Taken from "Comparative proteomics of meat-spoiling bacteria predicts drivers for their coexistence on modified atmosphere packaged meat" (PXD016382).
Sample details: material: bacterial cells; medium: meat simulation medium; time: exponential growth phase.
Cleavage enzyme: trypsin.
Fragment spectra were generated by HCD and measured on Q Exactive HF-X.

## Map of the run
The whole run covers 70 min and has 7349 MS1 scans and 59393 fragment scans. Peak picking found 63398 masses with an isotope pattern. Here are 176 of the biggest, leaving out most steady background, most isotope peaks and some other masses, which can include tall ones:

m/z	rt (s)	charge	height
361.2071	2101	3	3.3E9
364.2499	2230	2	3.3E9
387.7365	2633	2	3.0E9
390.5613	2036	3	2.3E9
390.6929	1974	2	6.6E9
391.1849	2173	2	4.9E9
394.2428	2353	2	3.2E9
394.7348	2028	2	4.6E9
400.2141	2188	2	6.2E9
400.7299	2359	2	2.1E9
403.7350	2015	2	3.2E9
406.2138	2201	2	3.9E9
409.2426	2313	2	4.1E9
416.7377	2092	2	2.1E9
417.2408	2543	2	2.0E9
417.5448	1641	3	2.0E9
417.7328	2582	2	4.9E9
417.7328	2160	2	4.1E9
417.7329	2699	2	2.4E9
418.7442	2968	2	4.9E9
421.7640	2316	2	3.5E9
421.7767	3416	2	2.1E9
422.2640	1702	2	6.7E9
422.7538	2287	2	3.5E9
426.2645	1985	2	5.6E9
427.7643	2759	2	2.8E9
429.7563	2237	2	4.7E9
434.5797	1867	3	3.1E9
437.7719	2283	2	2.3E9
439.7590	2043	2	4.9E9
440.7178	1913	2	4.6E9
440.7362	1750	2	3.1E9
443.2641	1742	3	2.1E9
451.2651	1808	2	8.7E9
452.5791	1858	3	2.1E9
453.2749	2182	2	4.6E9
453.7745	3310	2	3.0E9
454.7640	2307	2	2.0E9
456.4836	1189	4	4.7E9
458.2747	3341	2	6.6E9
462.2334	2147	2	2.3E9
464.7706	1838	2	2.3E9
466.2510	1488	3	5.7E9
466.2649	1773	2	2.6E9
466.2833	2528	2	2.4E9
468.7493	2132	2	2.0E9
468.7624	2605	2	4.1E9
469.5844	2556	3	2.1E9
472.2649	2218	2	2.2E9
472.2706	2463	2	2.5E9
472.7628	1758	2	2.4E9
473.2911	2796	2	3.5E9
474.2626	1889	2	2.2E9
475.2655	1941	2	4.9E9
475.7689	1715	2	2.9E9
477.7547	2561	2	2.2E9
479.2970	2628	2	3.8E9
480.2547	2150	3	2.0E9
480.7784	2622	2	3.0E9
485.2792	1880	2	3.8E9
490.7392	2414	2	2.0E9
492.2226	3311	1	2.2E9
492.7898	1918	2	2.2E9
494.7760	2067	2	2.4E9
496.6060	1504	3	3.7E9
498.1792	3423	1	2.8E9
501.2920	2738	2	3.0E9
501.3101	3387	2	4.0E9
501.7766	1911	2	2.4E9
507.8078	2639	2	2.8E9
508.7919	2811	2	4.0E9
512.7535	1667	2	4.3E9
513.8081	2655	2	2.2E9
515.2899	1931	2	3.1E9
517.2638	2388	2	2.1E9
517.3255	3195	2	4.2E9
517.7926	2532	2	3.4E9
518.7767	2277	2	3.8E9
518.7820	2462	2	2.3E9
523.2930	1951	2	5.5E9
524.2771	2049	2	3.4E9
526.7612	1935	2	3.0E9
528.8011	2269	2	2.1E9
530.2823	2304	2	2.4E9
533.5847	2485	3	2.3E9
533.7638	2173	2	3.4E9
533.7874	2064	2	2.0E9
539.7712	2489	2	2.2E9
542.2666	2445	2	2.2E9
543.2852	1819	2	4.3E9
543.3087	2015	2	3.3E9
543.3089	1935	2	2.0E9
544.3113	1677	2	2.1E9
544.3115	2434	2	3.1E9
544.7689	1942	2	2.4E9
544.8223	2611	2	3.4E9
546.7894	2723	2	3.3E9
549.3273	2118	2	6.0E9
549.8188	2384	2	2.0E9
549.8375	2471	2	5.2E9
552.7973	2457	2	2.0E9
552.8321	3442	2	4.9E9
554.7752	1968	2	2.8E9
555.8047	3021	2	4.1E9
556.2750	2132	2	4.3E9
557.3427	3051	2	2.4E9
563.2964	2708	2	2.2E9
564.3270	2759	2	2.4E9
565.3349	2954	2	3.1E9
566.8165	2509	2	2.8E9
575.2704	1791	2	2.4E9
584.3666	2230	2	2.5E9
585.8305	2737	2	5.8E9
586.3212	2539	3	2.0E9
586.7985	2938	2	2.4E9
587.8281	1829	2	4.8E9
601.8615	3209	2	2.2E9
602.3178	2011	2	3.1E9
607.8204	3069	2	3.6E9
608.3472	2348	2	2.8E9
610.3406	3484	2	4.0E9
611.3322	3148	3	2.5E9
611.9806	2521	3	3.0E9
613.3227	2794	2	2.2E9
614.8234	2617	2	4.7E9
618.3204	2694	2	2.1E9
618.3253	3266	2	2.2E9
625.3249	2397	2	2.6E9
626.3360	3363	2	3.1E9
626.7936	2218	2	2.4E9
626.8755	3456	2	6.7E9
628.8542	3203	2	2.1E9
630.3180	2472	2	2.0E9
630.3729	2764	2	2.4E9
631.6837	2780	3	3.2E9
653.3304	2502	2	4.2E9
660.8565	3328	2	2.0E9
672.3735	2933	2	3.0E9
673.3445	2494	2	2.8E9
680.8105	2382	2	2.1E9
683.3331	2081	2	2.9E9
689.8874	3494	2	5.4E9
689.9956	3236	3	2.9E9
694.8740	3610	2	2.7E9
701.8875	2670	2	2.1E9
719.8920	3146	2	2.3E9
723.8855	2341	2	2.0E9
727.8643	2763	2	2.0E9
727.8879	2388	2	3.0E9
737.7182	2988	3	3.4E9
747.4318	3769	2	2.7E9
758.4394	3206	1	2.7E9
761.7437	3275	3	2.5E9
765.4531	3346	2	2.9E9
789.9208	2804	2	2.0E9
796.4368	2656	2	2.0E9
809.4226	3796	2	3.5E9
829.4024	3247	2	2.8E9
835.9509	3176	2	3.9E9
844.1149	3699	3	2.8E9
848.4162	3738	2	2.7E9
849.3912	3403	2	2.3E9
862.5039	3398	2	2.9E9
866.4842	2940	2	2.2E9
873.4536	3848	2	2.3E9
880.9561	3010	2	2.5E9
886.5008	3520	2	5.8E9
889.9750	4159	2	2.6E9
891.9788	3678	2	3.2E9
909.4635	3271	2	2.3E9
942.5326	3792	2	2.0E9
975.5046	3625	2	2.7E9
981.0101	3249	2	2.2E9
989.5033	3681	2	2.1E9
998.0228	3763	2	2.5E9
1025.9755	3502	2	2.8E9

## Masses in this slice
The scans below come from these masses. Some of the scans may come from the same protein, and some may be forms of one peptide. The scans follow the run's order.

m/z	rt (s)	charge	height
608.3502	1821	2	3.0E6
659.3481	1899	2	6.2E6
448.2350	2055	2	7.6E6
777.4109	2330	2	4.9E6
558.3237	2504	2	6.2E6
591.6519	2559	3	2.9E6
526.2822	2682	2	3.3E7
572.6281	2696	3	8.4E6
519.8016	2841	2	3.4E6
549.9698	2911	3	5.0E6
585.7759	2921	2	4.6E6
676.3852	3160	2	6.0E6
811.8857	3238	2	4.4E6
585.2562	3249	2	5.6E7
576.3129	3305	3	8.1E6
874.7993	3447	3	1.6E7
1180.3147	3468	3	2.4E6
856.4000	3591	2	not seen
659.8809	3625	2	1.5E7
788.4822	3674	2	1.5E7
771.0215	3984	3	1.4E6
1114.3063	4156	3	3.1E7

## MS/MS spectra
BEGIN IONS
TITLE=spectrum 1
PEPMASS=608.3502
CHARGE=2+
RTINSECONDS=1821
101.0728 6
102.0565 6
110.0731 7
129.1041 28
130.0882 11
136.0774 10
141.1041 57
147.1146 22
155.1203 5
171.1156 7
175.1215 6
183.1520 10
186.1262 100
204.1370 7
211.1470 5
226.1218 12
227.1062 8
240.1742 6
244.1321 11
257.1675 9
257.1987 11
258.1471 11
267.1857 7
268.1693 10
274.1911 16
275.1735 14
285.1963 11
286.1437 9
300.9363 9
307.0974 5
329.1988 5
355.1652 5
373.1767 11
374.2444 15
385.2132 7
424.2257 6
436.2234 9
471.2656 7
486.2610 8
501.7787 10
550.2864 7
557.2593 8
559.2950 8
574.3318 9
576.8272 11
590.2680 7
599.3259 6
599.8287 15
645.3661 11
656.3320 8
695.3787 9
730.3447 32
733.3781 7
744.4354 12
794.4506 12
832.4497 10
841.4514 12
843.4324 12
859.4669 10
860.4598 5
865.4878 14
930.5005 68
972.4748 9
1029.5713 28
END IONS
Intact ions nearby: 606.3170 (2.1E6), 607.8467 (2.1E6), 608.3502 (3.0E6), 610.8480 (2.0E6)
Possible identities:
#1 KNLTQQEVAGK - 80%
What each peak is:
101.0728: immonium Q
102.0565: immonium E
129.1041: y1-H2O
130.0882: y1-NH3
147.1146: y1
186.1262: y2-H2O
204.1370: y2
226.1218: b2-NH3
258.1471: y3-NH3
275.1735: y3
374.2444: y4
471.2656: b8++
486.2610: y5-NH3
599.8287: p-NH3++
843.4324: y8-NH3
860.4598: y8

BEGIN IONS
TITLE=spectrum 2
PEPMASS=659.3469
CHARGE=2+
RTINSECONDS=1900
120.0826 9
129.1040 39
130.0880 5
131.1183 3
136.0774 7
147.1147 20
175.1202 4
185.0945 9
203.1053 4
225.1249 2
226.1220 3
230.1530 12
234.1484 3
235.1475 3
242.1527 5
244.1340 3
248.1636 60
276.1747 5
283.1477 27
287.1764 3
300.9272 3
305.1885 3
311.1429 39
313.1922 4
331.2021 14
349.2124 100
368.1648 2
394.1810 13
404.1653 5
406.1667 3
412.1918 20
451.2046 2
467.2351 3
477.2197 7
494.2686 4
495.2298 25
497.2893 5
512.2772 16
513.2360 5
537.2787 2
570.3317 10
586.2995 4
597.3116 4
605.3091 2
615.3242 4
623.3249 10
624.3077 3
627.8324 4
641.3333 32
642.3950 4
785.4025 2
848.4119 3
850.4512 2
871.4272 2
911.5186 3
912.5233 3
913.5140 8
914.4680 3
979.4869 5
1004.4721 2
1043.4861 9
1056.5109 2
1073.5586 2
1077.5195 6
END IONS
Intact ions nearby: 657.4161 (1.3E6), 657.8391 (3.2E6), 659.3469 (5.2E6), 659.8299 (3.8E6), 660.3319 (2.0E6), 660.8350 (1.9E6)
Possible identities: unidentified

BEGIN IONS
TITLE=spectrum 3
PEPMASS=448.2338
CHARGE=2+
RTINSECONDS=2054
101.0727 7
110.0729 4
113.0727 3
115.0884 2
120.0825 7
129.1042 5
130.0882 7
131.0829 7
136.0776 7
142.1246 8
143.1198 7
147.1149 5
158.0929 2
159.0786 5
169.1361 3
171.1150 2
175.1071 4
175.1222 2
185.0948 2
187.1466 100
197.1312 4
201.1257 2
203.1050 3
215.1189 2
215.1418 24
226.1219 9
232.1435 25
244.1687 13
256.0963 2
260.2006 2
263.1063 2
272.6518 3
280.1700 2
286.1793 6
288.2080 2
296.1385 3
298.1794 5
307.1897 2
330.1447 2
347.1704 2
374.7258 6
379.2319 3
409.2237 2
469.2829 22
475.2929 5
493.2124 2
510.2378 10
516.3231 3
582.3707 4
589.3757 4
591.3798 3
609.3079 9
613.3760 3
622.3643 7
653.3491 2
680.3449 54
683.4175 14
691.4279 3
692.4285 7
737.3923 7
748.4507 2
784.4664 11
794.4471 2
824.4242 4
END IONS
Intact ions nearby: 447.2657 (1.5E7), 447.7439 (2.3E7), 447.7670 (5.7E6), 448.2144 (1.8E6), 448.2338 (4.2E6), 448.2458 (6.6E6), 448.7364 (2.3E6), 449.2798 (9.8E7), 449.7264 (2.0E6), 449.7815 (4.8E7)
Possible identities:
#1 ASDFSQLK - 90%
What each peak is:
101.0727: immonium Q
120.0825: immonium F
129.1042: y1-H2O
130.0882: y1-NH3
131.0829: a2
147.1149: y1
159.0786: b2
256.0963: b3-H2O
260.2006: y2
475.2929: y4
622.3643: y5
737.3923: y6
824.4242: y7

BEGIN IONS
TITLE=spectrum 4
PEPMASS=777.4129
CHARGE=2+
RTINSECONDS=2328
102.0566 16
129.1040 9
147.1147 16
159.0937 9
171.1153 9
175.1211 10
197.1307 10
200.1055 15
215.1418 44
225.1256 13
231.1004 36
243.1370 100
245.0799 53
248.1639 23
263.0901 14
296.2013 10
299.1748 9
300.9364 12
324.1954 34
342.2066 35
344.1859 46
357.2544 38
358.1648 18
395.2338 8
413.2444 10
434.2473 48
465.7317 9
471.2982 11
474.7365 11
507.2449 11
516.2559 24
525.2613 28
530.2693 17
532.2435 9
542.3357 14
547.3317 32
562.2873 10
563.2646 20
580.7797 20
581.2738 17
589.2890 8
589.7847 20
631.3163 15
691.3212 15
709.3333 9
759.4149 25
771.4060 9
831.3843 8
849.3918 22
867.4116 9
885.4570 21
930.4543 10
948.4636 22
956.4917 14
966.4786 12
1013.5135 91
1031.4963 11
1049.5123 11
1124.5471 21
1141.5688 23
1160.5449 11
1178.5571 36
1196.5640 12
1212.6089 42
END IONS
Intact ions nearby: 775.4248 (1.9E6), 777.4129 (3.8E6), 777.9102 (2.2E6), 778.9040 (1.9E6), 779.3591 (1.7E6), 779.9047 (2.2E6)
Possible identities:
#1 ELVAQGANNDANPLK - 99%
What each peak is:
102.0566: a1
129.1040: y1-H2O
147.1147: y1
171.1153: VA internal
200.1055: AQ internal
215.1418: a2
225.1256: b2-H2O
243.1370: b2
299.1748: VAQ internal
324.1954: b3-H2O
342.2066: b3
357.2544: y3
395.2338: b4-H2O
413.2444: b4
471.2982: y4
542.3357: y5
562.2873: y11-H2O++
771.4060: y7
885.4570: y8
956.4917: y9
1013.5135: y10
1124.5471: y11-NH3
1141.5688: y11
1212.6089: y12

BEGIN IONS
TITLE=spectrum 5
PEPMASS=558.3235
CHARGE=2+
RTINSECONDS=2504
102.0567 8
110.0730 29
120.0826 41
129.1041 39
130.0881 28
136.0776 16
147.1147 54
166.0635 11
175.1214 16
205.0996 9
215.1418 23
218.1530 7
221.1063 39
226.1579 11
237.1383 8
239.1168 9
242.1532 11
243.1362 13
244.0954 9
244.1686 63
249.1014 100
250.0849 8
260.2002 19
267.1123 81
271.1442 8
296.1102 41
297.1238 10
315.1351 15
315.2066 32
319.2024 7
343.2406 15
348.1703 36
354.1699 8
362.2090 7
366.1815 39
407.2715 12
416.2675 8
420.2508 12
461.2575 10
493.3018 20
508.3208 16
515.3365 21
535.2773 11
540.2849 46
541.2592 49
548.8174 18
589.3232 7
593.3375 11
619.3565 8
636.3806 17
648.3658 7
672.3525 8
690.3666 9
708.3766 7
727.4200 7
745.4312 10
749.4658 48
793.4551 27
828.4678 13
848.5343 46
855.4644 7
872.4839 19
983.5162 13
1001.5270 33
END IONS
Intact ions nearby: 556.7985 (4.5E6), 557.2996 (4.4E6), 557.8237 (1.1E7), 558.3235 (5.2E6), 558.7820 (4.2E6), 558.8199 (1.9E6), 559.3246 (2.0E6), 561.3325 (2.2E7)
Possible identities:
#1 EHVIQTFLK picked at isotope +1 - 99%
What each peak is:
102.0567: a1
110.0730: immonium H
120.0826: immonium F
129.1041: y1-H2O
130.0881: y1-NH3
147.1147: y1
237.1383: HV internal
239.1168: a2
242.1532: IQ internal
249.1014: b2-H2O
260.2002: y2
267.1123: b2
348.1703: b3-H2O
366.1815: b3
407.2715: y3
461.2575: b4-H2O
493.3018: y8++
508.3208: y4
548.8174: p-H2O++
589.3232: b5-H2O
619.3565: y5-NH3
636.3806: y5
690.3666: b6-H2O
708.3766: b6
749.4658: y6
848.5343: y7

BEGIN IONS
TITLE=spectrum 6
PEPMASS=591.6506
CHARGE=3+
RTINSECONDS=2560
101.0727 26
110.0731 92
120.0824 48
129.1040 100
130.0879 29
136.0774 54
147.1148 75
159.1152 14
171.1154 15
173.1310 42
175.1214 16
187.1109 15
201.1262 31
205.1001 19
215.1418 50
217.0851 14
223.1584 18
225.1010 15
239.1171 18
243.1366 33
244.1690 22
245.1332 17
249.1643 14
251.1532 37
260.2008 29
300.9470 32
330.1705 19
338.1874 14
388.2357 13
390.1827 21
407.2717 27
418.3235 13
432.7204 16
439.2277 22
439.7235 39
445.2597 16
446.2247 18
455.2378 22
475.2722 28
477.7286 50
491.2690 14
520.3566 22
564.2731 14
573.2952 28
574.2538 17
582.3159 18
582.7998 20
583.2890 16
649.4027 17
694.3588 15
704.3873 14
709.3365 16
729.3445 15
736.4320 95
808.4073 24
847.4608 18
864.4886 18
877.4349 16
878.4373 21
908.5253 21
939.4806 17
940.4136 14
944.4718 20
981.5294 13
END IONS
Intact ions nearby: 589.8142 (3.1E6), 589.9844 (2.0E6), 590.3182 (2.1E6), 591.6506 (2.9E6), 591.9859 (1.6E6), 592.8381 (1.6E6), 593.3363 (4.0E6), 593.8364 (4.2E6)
Possible identities:
#1 VSLHQENTQSEIFLK - 99%
What each peak is:
101.0727: immonium Q
110.0731: immonium H
120.0824: immonium F
129.1040: y1-H2O
130.0879: y1-NH3
147.1148: y1
159.1152: a2
187.1109: b2
260.2008: y2
330.1705: SEI internal
338.1874: SLH internal
407.2717: y3
446.2247: b8-H2O++
520.3566: y4
649.4027: y5
694.3588: b6
736.4320: y6
808.4073: b7
847.4608: y7-NH3
864.4886: y7

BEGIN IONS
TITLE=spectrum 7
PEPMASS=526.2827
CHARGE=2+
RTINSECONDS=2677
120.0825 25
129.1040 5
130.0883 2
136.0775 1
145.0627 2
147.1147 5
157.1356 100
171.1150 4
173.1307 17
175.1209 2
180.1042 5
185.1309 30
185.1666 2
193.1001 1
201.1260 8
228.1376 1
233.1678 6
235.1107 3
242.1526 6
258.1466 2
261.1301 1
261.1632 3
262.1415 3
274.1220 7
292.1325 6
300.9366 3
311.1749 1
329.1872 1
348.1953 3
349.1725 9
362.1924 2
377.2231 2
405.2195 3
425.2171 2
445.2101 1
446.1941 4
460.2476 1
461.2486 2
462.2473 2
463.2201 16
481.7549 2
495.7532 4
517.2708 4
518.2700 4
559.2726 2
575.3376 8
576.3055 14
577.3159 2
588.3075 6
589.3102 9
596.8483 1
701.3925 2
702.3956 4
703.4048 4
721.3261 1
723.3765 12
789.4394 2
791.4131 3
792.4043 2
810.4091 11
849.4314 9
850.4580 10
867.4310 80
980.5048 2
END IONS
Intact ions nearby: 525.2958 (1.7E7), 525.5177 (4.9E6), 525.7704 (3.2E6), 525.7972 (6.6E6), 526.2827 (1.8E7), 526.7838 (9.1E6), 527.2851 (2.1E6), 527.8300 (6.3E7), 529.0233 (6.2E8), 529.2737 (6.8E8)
Possible identities:
#1 ALGSFLNSDK - 99%
What each peak is:
120.0825: immonium F
129.1040: y1-H2O
130.0883: y1-NH3
145.0627: GS internal
147.1147: y1
157.1356: a2
171.1150: LG internal
185.1309: b2
228.1376: LN internal
233.1678: FL-CO internal
235.1107: SF internal
242.1526: b3
258.1466: LGS internal
261.1632: FL internal
262.1415: y2
274.1220: GSF-H2O internal
292.1325: GSF internal
311.1749: b4-H2O
329.1872: b4
349.1725: y3
362.1924: y6++
405.2195: LGSF internal
425.2171: y8-H2O++
445.2101: y4-H2O
446.1941: y4-NH3
463.2201: y4
481.7549: y9-H2O++
517.2708: p-H2O++
576.3055: y5
723.3765: y6
792.4043: y7-H2O
810.4091: y7
867.4310: y8
Probably mixed in: SLFIAGPSEK/2 at m/z 524.79, with b2 201.1260, b3 348.1953, y4 460.2476, y6 588.3075, y7 701.3925

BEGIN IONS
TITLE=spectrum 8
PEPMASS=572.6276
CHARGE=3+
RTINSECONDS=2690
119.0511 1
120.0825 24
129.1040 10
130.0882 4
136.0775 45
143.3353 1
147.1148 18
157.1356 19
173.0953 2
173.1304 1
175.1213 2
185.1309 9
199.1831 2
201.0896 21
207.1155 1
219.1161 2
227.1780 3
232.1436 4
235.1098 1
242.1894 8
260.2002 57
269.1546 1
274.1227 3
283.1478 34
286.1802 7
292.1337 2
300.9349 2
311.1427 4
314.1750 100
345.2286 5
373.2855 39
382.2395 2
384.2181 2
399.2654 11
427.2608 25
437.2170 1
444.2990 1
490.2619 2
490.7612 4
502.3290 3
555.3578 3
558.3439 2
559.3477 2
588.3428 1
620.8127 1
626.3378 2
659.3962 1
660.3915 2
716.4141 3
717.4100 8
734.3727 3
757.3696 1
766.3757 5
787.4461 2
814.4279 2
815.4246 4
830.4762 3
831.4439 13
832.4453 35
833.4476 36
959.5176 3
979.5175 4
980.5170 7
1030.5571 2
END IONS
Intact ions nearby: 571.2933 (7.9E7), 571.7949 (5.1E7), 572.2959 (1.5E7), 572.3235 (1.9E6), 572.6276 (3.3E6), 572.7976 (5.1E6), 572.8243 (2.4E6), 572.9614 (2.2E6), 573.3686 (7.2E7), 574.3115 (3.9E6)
Possible identities:
#1 ALGSFLNSDKFNQM[Oxidation]K - 60%
What each peak is:
120.0825: immonium F
130.0882: y1-NH3
147.1148: y1
157.1356: a2
185.1309: b2
620.8127: y10++
757.3696: y13-H2O++
766.3757: y13++

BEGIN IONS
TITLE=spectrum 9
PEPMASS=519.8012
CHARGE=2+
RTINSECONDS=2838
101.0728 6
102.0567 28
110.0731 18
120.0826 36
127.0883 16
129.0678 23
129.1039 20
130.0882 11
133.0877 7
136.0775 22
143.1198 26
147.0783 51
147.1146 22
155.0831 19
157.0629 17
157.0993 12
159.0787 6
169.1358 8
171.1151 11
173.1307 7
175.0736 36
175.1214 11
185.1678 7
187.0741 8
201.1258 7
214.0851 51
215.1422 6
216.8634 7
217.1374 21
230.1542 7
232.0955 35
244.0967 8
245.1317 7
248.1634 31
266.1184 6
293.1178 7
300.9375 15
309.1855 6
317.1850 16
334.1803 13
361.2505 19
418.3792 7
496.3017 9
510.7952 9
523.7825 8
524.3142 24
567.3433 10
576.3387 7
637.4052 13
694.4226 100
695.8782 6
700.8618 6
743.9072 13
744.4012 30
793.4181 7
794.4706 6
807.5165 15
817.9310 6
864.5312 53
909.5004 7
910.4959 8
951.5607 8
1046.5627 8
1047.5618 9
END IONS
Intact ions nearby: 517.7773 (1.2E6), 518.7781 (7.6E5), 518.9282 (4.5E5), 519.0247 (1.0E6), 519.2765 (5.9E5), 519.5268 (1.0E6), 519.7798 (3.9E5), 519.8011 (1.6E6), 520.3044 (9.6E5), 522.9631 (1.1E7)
Possible identities:
#1 SSGLGLYLTK - 99%
What each peak is:
129.1039: y1-H2O
130.0882: y1-NH3
136.0775: immonium Y
143.1198: GL-CO internal
147.0783: a2
147.1146: y1
157.0629: b2-H2O
171.1151: GL internal
175.0736: b2
214.0851: b3-H2O
215.1422: LT internal
230.1542: y2-H2O
232.0955: b3
248.1634: y2
334.1803: GLY internal
361.2505: y3
510.7952: p-H2O++
524.3142: y4
637.4052: y5
694.4226: y6
864.5312: y8
951.5607: y9
Probably mixed in: VGEGPFPTELHDNIAAHIR/4 at m/z 519.02, with b2 157.0993, y1 175.1214, y4 496.3017, y5 567.3433, y7 794.4706, y8 909.5004, y9 1046.5627

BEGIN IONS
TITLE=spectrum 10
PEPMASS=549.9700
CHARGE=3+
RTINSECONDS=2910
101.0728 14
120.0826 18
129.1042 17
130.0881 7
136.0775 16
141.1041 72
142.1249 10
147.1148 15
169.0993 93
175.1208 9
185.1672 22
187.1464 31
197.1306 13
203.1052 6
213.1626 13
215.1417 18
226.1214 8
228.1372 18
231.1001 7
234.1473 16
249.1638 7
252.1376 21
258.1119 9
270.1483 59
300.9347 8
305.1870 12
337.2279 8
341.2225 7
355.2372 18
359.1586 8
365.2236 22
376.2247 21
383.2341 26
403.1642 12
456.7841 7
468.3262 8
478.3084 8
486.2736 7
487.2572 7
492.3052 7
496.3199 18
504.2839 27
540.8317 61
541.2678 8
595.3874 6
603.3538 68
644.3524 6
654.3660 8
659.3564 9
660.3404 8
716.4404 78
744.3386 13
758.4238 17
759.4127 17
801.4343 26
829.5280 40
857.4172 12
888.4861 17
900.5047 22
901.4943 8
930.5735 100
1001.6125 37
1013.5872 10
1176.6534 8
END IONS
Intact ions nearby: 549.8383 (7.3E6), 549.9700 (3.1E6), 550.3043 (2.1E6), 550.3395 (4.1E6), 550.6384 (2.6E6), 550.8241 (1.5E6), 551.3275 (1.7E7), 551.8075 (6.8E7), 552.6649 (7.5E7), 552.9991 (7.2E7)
Possible identities:
#1 ITEQYLVFIHEQK - 99%
What each peak is:
101.0728: immonium Q
120.0826: immonium F
129.1042: y1-H2O
130.0881: y1-NH3
136.0775: immonium Y
147.1148: y1
187.1464: a2
197.1306: b2-H2O
215.1417: b2
644.3524: y10-NH3++
654.3660: y5
801.4343: y6
900.5047: y7
1013.5872: y8
1176.6534: y9

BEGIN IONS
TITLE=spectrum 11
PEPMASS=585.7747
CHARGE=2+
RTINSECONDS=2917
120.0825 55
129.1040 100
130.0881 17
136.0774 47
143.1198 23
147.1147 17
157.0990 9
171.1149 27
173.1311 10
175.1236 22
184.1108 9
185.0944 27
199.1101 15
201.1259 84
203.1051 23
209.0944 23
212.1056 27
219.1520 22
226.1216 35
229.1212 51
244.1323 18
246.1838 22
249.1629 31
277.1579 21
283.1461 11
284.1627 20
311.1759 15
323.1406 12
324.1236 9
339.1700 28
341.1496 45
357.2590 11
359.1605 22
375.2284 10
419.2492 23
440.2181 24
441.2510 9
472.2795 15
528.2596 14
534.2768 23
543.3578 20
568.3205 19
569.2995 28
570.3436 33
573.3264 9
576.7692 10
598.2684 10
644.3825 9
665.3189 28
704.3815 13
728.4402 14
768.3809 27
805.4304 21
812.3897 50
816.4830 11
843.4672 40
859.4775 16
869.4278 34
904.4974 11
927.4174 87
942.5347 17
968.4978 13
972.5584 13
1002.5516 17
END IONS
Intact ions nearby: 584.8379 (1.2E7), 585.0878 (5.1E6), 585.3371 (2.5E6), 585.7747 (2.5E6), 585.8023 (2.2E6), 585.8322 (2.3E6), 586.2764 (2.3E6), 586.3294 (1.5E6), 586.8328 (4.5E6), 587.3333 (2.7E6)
Possible identities:
#1 DKDFMDIMR - 99%
What each peak is:
120.0825: immonium F
175.1236: y1
226.1216: b2-H2O
244.1323: b2
341.1496: b3-H2O
359.1605: b3
419.2492: y3
528.2596: y8++
534.2768: y4
576.7692: p-H2O++
665.3189: y5
812.3897: y6
927.4174: y7

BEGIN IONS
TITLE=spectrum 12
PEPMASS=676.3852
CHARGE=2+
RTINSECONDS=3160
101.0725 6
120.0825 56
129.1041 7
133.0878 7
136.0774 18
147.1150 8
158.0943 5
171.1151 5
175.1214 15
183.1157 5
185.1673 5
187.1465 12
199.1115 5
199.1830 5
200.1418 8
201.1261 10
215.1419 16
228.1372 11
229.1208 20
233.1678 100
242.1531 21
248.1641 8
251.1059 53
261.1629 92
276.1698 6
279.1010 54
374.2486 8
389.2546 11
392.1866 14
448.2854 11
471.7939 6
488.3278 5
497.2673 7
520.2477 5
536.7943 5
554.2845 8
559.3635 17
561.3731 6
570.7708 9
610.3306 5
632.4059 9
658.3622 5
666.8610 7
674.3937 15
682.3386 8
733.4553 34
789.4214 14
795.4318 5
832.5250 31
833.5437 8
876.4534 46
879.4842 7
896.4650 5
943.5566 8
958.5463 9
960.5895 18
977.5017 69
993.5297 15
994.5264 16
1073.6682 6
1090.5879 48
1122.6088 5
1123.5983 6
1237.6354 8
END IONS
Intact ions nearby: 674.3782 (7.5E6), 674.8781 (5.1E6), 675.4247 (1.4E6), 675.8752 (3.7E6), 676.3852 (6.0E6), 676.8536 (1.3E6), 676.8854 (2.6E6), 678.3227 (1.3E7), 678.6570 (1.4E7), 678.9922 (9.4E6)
Possible identities:
#1 DYLQVTALTVTK - 99%
What each peak is:
101.0725: immonium Q
129.1041: y1-H2O
136.0774: immonium Y
147.1150: y1
248.1641: y2
251.1059: a2
279.1010: b2
392.1866: b3
448.2854: y4
471.7939: y9-H2O++
520.2477: b4
561.3731: y5
632.4059: y6
733.4553: y7
832.5250: y8
943.5566: y9-NH3
960.5895: y9
1073.6682: y10

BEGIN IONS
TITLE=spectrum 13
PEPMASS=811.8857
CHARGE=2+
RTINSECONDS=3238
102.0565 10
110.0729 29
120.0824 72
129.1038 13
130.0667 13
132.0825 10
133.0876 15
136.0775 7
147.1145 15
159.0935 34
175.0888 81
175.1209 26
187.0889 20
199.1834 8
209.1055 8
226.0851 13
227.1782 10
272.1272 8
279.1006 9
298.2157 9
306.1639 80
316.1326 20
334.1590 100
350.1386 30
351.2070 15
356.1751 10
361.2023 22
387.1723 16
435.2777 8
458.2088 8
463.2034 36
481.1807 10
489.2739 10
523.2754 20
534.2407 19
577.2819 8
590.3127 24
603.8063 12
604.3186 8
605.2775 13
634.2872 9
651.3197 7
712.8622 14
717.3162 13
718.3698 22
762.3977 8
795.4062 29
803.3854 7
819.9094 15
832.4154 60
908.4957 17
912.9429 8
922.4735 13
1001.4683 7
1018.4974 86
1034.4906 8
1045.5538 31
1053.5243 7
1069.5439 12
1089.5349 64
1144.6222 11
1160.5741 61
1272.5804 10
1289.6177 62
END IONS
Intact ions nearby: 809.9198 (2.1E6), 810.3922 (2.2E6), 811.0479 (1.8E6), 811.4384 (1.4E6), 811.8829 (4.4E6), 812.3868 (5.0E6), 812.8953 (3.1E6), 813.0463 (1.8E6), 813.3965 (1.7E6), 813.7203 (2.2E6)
Possible identities:
#1 FWEAAWNQTQWR - 99%
What each peak is:
102.0565: immonium E
120.0824: immonium F
159.0935: immonium W
175.1209: y1
272.1272: EAA internal
306.1639: a2
316.1326: WE internal
334.1590: b2
361.2023: y2
387.1723: WEA internal
458.2088: WEAA internal
463.2034: b3
534.2407: b4
577.2819: a5
590.3127: y4
605.2775: b5
718.3698: y5
832.4154: y6
1001.4683: y7-NH3
1018.4974: y7
1089.5349: y8
1160.5741: y9
1272.5804: y10-NH3
1289.6177: y10

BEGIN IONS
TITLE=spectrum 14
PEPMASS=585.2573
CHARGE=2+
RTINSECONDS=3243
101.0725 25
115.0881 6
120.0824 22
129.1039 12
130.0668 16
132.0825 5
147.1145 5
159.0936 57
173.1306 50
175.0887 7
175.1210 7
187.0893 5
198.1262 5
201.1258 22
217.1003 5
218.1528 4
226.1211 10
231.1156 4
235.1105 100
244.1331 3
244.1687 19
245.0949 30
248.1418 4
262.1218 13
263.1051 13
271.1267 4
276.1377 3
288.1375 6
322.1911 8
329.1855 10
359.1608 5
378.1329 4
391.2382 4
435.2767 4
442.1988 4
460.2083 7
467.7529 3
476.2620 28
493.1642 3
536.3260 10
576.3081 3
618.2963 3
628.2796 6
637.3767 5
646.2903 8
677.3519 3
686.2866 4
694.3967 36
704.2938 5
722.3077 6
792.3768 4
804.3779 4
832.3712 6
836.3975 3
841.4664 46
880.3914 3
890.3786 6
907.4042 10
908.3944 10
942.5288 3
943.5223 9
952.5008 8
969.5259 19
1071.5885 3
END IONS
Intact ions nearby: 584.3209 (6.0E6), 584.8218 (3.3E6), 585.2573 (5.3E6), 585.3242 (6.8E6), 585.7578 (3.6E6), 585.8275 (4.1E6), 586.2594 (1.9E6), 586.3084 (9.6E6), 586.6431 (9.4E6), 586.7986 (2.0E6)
Possible identities:
#1 DFDDKTWWG - 99%
What each peak is:
120.0824: immonium F
159.0936: immonium W
235.1105: a2
245.0949: b2-H2O
262.1218: y2
263.1051: b2
359.1608: DDK internal
378.1329: b3
460.2083: DDKT internal
493.1642: b4
677.3519: y5
704.2938: b6-H2O
722.3077: b6
792.3768: y6
880.3914: a7
890.3786: b7-H2O
907.4042: y7
908.3944: b7

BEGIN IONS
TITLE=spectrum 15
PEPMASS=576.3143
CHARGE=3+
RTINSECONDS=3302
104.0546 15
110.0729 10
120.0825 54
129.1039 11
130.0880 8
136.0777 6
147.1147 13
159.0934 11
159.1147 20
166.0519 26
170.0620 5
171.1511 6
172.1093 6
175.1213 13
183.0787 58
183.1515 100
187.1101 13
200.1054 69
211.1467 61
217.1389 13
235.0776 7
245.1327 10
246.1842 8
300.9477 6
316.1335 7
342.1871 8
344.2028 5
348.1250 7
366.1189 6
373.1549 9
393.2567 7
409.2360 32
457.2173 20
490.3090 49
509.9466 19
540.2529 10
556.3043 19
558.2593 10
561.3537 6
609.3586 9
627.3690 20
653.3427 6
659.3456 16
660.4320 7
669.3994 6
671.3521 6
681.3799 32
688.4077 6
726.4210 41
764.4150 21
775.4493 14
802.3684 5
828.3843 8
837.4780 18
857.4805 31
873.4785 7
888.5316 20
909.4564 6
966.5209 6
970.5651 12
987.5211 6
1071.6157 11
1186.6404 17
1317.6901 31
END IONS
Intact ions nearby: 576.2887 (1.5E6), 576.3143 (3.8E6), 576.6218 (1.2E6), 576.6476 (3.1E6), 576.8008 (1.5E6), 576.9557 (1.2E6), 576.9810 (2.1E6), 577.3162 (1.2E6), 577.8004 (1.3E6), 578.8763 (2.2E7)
Possible identities:
#1 AQPIMDTIMVHPFVK - 99%
What each peak is:
104.0546: immonium M
110.0729: immonium H
120.0825: immonium F
129.1039: y1-H2O
130.0880: y1-NH3
147.1147: y1
172.1093: a2
183.0787: b2-NH3
183.1515: PI-CO internal
200.1054: b2
211.1467: PI internal
217.1389: IM-CO internal
245.1327: IM internal
246.1842: y2
342.1871: PIM internal
344.2028: IMV internal
348.1250: MDT internal
393.2567: y3
457.2173: PIMD internal
490.3090: y4
509.9466: y13+++
627.3690: y5
659.3456: y11++
671.3521: PIMDTI internal
764.4150: y13++
857.4805: y7
970.5651: y8
1071.6157: y9
1186.6404: y10
1317.6901: y11
Probably mixed in: M[Oxidation]SMVFQNFGLFPHR/3 at m/z 576.29, with y1 175.1213, b2 235.0776, b3 366.1189, y3 409.2360, y4 556.3043, y7 873.4785, y8 987.5211

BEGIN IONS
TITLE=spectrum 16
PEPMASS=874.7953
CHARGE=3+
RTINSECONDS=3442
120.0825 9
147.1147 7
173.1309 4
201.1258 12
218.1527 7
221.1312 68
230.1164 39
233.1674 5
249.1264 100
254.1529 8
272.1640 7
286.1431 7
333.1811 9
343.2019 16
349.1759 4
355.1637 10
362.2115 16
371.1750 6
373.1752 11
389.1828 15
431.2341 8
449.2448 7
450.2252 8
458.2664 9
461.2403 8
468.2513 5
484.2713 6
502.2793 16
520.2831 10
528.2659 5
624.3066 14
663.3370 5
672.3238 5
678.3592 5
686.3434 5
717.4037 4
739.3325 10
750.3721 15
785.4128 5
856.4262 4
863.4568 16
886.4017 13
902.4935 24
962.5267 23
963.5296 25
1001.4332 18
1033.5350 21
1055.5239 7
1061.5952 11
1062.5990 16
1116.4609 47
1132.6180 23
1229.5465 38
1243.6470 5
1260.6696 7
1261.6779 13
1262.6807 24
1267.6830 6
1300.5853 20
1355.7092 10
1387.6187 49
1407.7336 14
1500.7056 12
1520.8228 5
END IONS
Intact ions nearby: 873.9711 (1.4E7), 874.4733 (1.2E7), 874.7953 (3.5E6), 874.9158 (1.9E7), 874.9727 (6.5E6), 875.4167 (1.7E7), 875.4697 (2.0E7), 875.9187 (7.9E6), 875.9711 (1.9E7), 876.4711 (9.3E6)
Possible identities:
#1 DRNDELIAQLVPENAILAQNSNGK - 60%
What each peak is:
147.1147: y1
528.2659: b9++
678.3592: y13++
856.4262: b7
1055.5239: b9
1061.5952: y20++
1267.6830: b11
1355.7092: y13
Probably mixed in: TFISALDDFDYQDAK/2 at m/z 874.91, with y2 218.1527, b2 249.1264, y3 333.1811, b3 362.2115, b4 449.2448, y4 461.2403, b5 520.2831, y5 624.3066, y6 739.3325, y7 886.4017, y8 1001.4332, y9 1116.4609, y10 1229.5465, y11 1300.5853, y12 1387.6187, y13 1500.7056

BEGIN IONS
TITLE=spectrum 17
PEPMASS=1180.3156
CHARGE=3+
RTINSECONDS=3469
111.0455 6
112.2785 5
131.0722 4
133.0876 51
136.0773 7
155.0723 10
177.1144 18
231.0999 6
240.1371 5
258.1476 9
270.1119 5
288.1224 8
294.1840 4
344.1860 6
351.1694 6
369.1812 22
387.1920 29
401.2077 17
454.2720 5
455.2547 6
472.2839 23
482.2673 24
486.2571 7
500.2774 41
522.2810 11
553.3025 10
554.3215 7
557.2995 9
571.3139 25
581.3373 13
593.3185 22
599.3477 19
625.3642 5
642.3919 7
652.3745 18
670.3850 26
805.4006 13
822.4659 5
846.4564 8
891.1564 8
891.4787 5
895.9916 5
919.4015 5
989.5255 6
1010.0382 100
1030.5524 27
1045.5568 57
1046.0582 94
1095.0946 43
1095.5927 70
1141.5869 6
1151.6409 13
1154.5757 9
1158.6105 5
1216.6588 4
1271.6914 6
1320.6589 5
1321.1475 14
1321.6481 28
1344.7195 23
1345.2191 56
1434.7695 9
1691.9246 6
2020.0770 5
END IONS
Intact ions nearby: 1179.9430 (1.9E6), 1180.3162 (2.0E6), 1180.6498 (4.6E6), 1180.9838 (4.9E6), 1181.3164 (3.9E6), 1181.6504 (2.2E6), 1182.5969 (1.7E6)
Possible identities: no confident match

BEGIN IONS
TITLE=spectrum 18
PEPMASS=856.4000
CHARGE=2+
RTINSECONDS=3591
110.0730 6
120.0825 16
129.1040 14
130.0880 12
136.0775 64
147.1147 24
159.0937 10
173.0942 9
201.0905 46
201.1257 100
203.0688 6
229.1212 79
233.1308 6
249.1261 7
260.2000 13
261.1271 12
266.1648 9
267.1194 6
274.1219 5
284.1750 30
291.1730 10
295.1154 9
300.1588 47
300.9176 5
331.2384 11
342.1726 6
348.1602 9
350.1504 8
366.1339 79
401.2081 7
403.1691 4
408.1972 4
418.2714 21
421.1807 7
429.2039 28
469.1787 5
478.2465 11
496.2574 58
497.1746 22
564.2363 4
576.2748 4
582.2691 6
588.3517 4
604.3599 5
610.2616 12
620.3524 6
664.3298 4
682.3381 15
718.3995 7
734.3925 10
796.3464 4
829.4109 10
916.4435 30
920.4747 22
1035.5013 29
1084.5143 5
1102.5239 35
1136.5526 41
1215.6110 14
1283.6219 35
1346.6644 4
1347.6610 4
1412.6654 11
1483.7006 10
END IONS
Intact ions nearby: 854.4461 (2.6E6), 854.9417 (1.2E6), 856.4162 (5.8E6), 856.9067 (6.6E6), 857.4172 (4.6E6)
Possible identities:
#1 SDYMLWSFWPDHK - 90%
What each peak is:
110.0730: immonium H
120.0825: immonium F
129.1040: y1-H2O
130.0880: y1-NH3
136.0775: immonium Y
147.1147: y1
159.0937: immonium W
203.0688: b2
266.1648: y2-H2O
267.1194: YM-CO internal
274.1219: WS internal
284.1750: y2
295.1154: YM internal
350.1504: PDH internal
366.1339: b3
408.1972: YML internal
469.1787: a4
478.2465: y4-H2O
496.2574: y4
497.1746: b4
582.2691: a5
610.2616: b5
664.3298: y5-H2O
682.3381: y5
796.3464: b6
829.4109: y6
916.4435: y7
1084.5143: y8-H2O
1102.5239: y8
1215.6110: y9

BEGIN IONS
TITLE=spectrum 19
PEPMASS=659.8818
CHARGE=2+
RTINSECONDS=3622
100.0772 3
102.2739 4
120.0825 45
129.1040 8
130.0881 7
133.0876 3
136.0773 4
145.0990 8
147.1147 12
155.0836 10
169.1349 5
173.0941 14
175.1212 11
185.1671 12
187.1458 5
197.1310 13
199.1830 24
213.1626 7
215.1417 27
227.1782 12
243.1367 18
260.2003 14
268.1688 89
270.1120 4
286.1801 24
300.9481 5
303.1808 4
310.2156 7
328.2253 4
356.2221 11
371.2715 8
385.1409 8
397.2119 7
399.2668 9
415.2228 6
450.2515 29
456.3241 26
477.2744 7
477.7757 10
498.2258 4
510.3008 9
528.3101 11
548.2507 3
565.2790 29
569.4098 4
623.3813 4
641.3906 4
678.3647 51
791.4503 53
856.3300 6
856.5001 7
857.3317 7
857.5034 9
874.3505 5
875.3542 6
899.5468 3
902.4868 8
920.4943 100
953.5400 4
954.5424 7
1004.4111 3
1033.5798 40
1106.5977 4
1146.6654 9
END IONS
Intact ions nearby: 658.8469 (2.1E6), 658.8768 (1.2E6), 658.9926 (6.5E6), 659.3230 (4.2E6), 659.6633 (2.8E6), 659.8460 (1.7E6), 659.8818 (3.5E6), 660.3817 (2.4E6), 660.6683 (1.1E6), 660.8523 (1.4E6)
Possible identities:
#1 ATLIEIIDFQR - 99%
What each peak is:
120.0825: immonium F
145.0990: a2
155.0836: b2-H2O
173.0941: b2
175.1212: y1
187.1458: TL-CO internal
197.1310: TL-H2O internal
199.1830: LI-CO internal
215.1417: TL internal
227.1782: LI internal
243.1367: IE internal
268.1688: b3-H2O
286.1801: b3
303.1808: y2
310.2156: TLI-H2O internal
328.2253: TLI internal
356.2221: LIE internal
371.2715: a4
399.2668: b4
450.2515: y3
510.3008: b5-H2O
528.3101: b5
548.2507: y4-NH3
565.2790: y4
623.3813: b6-H2O
641.3906: b6
678.3647: y5
791.4503: y6
902.4868: y7-H2O
920.4943: y7
1033.5798: y8
1146.6654: y9

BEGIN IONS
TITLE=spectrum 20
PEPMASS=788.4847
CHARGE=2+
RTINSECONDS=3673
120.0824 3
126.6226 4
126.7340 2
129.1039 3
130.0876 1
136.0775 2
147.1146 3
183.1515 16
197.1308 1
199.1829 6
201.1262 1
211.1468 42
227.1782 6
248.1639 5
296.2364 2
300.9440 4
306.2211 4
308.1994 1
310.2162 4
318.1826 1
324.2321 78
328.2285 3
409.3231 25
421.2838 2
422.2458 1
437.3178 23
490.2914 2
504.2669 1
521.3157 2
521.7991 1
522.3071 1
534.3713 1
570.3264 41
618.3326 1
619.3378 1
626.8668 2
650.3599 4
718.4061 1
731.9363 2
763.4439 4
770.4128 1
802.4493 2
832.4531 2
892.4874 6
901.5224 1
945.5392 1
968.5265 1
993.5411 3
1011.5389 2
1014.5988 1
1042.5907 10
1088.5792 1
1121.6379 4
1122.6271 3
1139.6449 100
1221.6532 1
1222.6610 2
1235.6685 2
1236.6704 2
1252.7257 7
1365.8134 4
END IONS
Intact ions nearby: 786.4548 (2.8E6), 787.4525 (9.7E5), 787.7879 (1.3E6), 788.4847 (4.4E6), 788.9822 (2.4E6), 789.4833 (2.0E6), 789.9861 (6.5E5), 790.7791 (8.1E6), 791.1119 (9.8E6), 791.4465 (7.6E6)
Possible identities:
#1 LPLLPPINVELETK - 99%
What each peak is:
129.1039: y1-H2O
130.0876: y1-NH3
147.1146: y1
183.1515: a2
199.1829: LL-CO internal
211.1468: b2
227.1782: LL internal
248.1639: y2
296.2364: a3
306.2211: b3-H2O
308.1994: LPP internal
324.2321: b3
409.3231: a4
421.2838: PLLP internal
422.2458: PPIN internal
437.3178: b4
490.2914: y4
521.3157: PPINV internal
521.7991: y9++
534.3713: b5
570.3264: y10++
619.3378: y5
626.8668: y11++
650.3599: PPINVE internal
718.4061: y6
731.9363: y13++
832.4531: y7
945.5392: y8
1042.5907: y9
1121.6379: y10-H2O
1122.6271: y10-NH3
1139.6449: y10
1252.7257: y11
1365.8134: y12

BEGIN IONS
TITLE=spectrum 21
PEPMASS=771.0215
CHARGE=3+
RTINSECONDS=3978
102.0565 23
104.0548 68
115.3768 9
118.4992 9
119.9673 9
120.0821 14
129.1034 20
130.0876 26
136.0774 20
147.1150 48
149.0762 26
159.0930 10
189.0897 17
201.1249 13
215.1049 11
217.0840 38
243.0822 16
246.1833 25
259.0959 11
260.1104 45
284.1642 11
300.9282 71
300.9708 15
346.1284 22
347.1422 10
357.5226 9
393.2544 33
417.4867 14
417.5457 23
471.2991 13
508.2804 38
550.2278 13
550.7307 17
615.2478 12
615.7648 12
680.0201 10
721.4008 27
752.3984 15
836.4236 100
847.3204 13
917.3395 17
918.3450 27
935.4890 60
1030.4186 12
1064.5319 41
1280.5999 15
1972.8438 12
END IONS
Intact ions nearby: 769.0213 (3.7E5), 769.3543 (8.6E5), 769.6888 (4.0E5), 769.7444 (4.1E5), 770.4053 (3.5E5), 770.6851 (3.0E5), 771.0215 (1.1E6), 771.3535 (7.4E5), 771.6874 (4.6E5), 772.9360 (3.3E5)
Possible identities: no reliable match

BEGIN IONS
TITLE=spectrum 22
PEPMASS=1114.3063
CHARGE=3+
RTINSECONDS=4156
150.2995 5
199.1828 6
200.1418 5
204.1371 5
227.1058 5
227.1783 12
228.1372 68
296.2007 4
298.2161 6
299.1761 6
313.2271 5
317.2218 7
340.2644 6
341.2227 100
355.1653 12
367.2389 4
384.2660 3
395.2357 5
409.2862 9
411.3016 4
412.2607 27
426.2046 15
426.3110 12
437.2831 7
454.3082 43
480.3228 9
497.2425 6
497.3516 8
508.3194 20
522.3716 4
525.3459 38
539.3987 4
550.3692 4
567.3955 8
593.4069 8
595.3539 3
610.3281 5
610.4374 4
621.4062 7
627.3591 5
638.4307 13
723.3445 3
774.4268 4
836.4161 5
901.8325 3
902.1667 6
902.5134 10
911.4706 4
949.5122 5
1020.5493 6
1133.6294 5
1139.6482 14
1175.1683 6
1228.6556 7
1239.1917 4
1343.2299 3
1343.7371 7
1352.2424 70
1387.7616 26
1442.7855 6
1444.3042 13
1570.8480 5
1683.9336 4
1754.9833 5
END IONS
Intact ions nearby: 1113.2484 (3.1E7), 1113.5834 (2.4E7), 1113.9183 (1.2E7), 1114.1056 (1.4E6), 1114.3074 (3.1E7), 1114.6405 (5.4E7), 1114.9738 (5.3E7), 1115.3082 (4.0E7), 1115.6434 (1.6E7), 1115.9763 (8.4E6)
Possible identities:
#1 INLILAPEQAPAELLALQTLNPDKFFYLGK - 98%
What each peak is:
199.1828: LI-CO internal
200.1418: a2
204.1371: y2
227.1058: PE internal
227.1783: LI internal
228.1372: b2
298.2161: ILA internal
313.2271: a3
317.2218: y3
340.2644: LIL internal
341.2227: b3
355.1653: PEQ internal
411.3016: LILA internal
426.2046: APEQ internal
426.3110: a4
437.2831: b4-NH3
454.3082: b4
539.3987: a5
550.3692: b5-NH3
567.3955: b5
595.3539: PAELLA internal
610.3281: y5-NH3
610.4374: a6
621.4062: b6-NH3
627.3591: y5
638.4307: b6
774.4268: y6
1139.6482: y20++
1175.1683: y21++
1228.6556: y10
1239.1917: y22++
1343.2299: y24-H2O++
1343.7371: b13-NH3
1352.2424: y24++
1387.7616: y25++
1442.7855: y12
1444.3042: y26++
1570.8480: y13
1683.9336: y14
1754.9833: y15

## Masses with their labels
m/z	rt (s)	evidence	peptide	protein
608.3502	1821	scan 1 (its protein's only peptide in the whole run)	KNLTQQEVAGK (uncertain)	HTH-type transcriptional regulator Xre (A0A1D2KM75), if the peptide is right (rests on one peptide)
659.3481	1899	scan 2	not assigned	-
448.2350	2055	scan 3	ASDFSQLK	a variant or close relative of Methylated-DNA--[protein]-cysteine S-methyltransferase (A0A9Q3SYE2)
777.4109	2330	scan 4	ELVAQGANNDANPLK	tenA
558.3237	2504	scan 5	EHVIQTFLK picked at isotope +1	tenA
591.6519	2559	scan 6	VSLHQENTQSEIFLK	scpA
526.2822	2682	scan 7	ALGSFLNSDK	Uncharacterized protein (A0A9Q3XT82)
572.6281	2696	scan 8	ALGSFLNSDKFNQM[Oxidation]K (uncertain)	Uncharacterized protein (A0A9Q3XT82), if the peptide is right
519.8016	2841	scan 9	SSGLGLYLTK	histidine kinase (A0A9Q3XVK4)
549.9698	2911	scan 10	ITEQYLVFIHEQK	scpA
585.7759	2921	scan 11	DKDFMDIMR	histidine kinase (A0A9Q3XVK4)
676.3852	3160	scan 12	DYLQVTALTVTK	tenA
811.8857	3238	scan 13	FWEAAWNQTQWR	tenA
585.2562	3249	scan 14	DFDDKTWWG	Uncharacterized protein (A0A9Q3XT82)
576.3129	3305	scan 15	AQPIMDTIMVHPFVK	tenA
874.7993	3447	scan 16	DRNDELIAQLVPENAILAQNSNGK (uncertain)	Uncharacterized protein (A0A9Q3XT82), if the peptide is right
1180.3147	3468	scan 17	not assigned	-
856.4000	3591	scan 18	SDYMLWSFWPDHK	Uncharacterized protein (A0A9Q3XT82)
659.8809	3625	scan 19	ATLIEIIDFQR	Methylated-DNA--[protein]-cysteine S-methyltransferase (A0A9Q3SYE2)
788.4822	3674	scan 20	LPLLPPINVELETK	scpA
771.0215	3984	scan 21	not assigned	-
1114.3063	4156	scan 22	INLILAPEQAPAELLALQTLNPDKFFYLGK	Uncharacterized protein (A0A9Q3XT82)

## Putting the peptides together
- Scans 3 and 19: 2 peptides of Methylated-DNA--[protein]-cysteine S-methyltransferase (KIJ12_08795, A0A9Q3SYE2) or of its close relatives.
- Scans 4, 5, 12, 13 and 15: 5 peptides of Aminopyrimidine aminohydrolase (tenA, A0A9Q3SU66). These scans cover residues 11-25, 50-61, 141-155, 192-200 and 208-219 of its 222 residues.
- Scans 6, 10 and 20: 3 peptides of Segregation and condensation protein A (scpA, A0ABM9V0J2). These scans cover residues 44-56, 134-147 and 236-250 of its 258 residues.
- Scans 7, 14, 18 and 22: 4 peptides of Uncharacterized protein (C122C_0850, A0A9Q3XT82). These scans cover residues 3-32, 106-128 and 161-169 of its 169 residues. Scans 8 and 16 may belong here too.
- Scans 9 and 11: 2 peptides of histidine kinase (KIJ12_05945, A0A9Q3XVK4). These scans cover residues 88-96 and 253-262 of its 288 residues.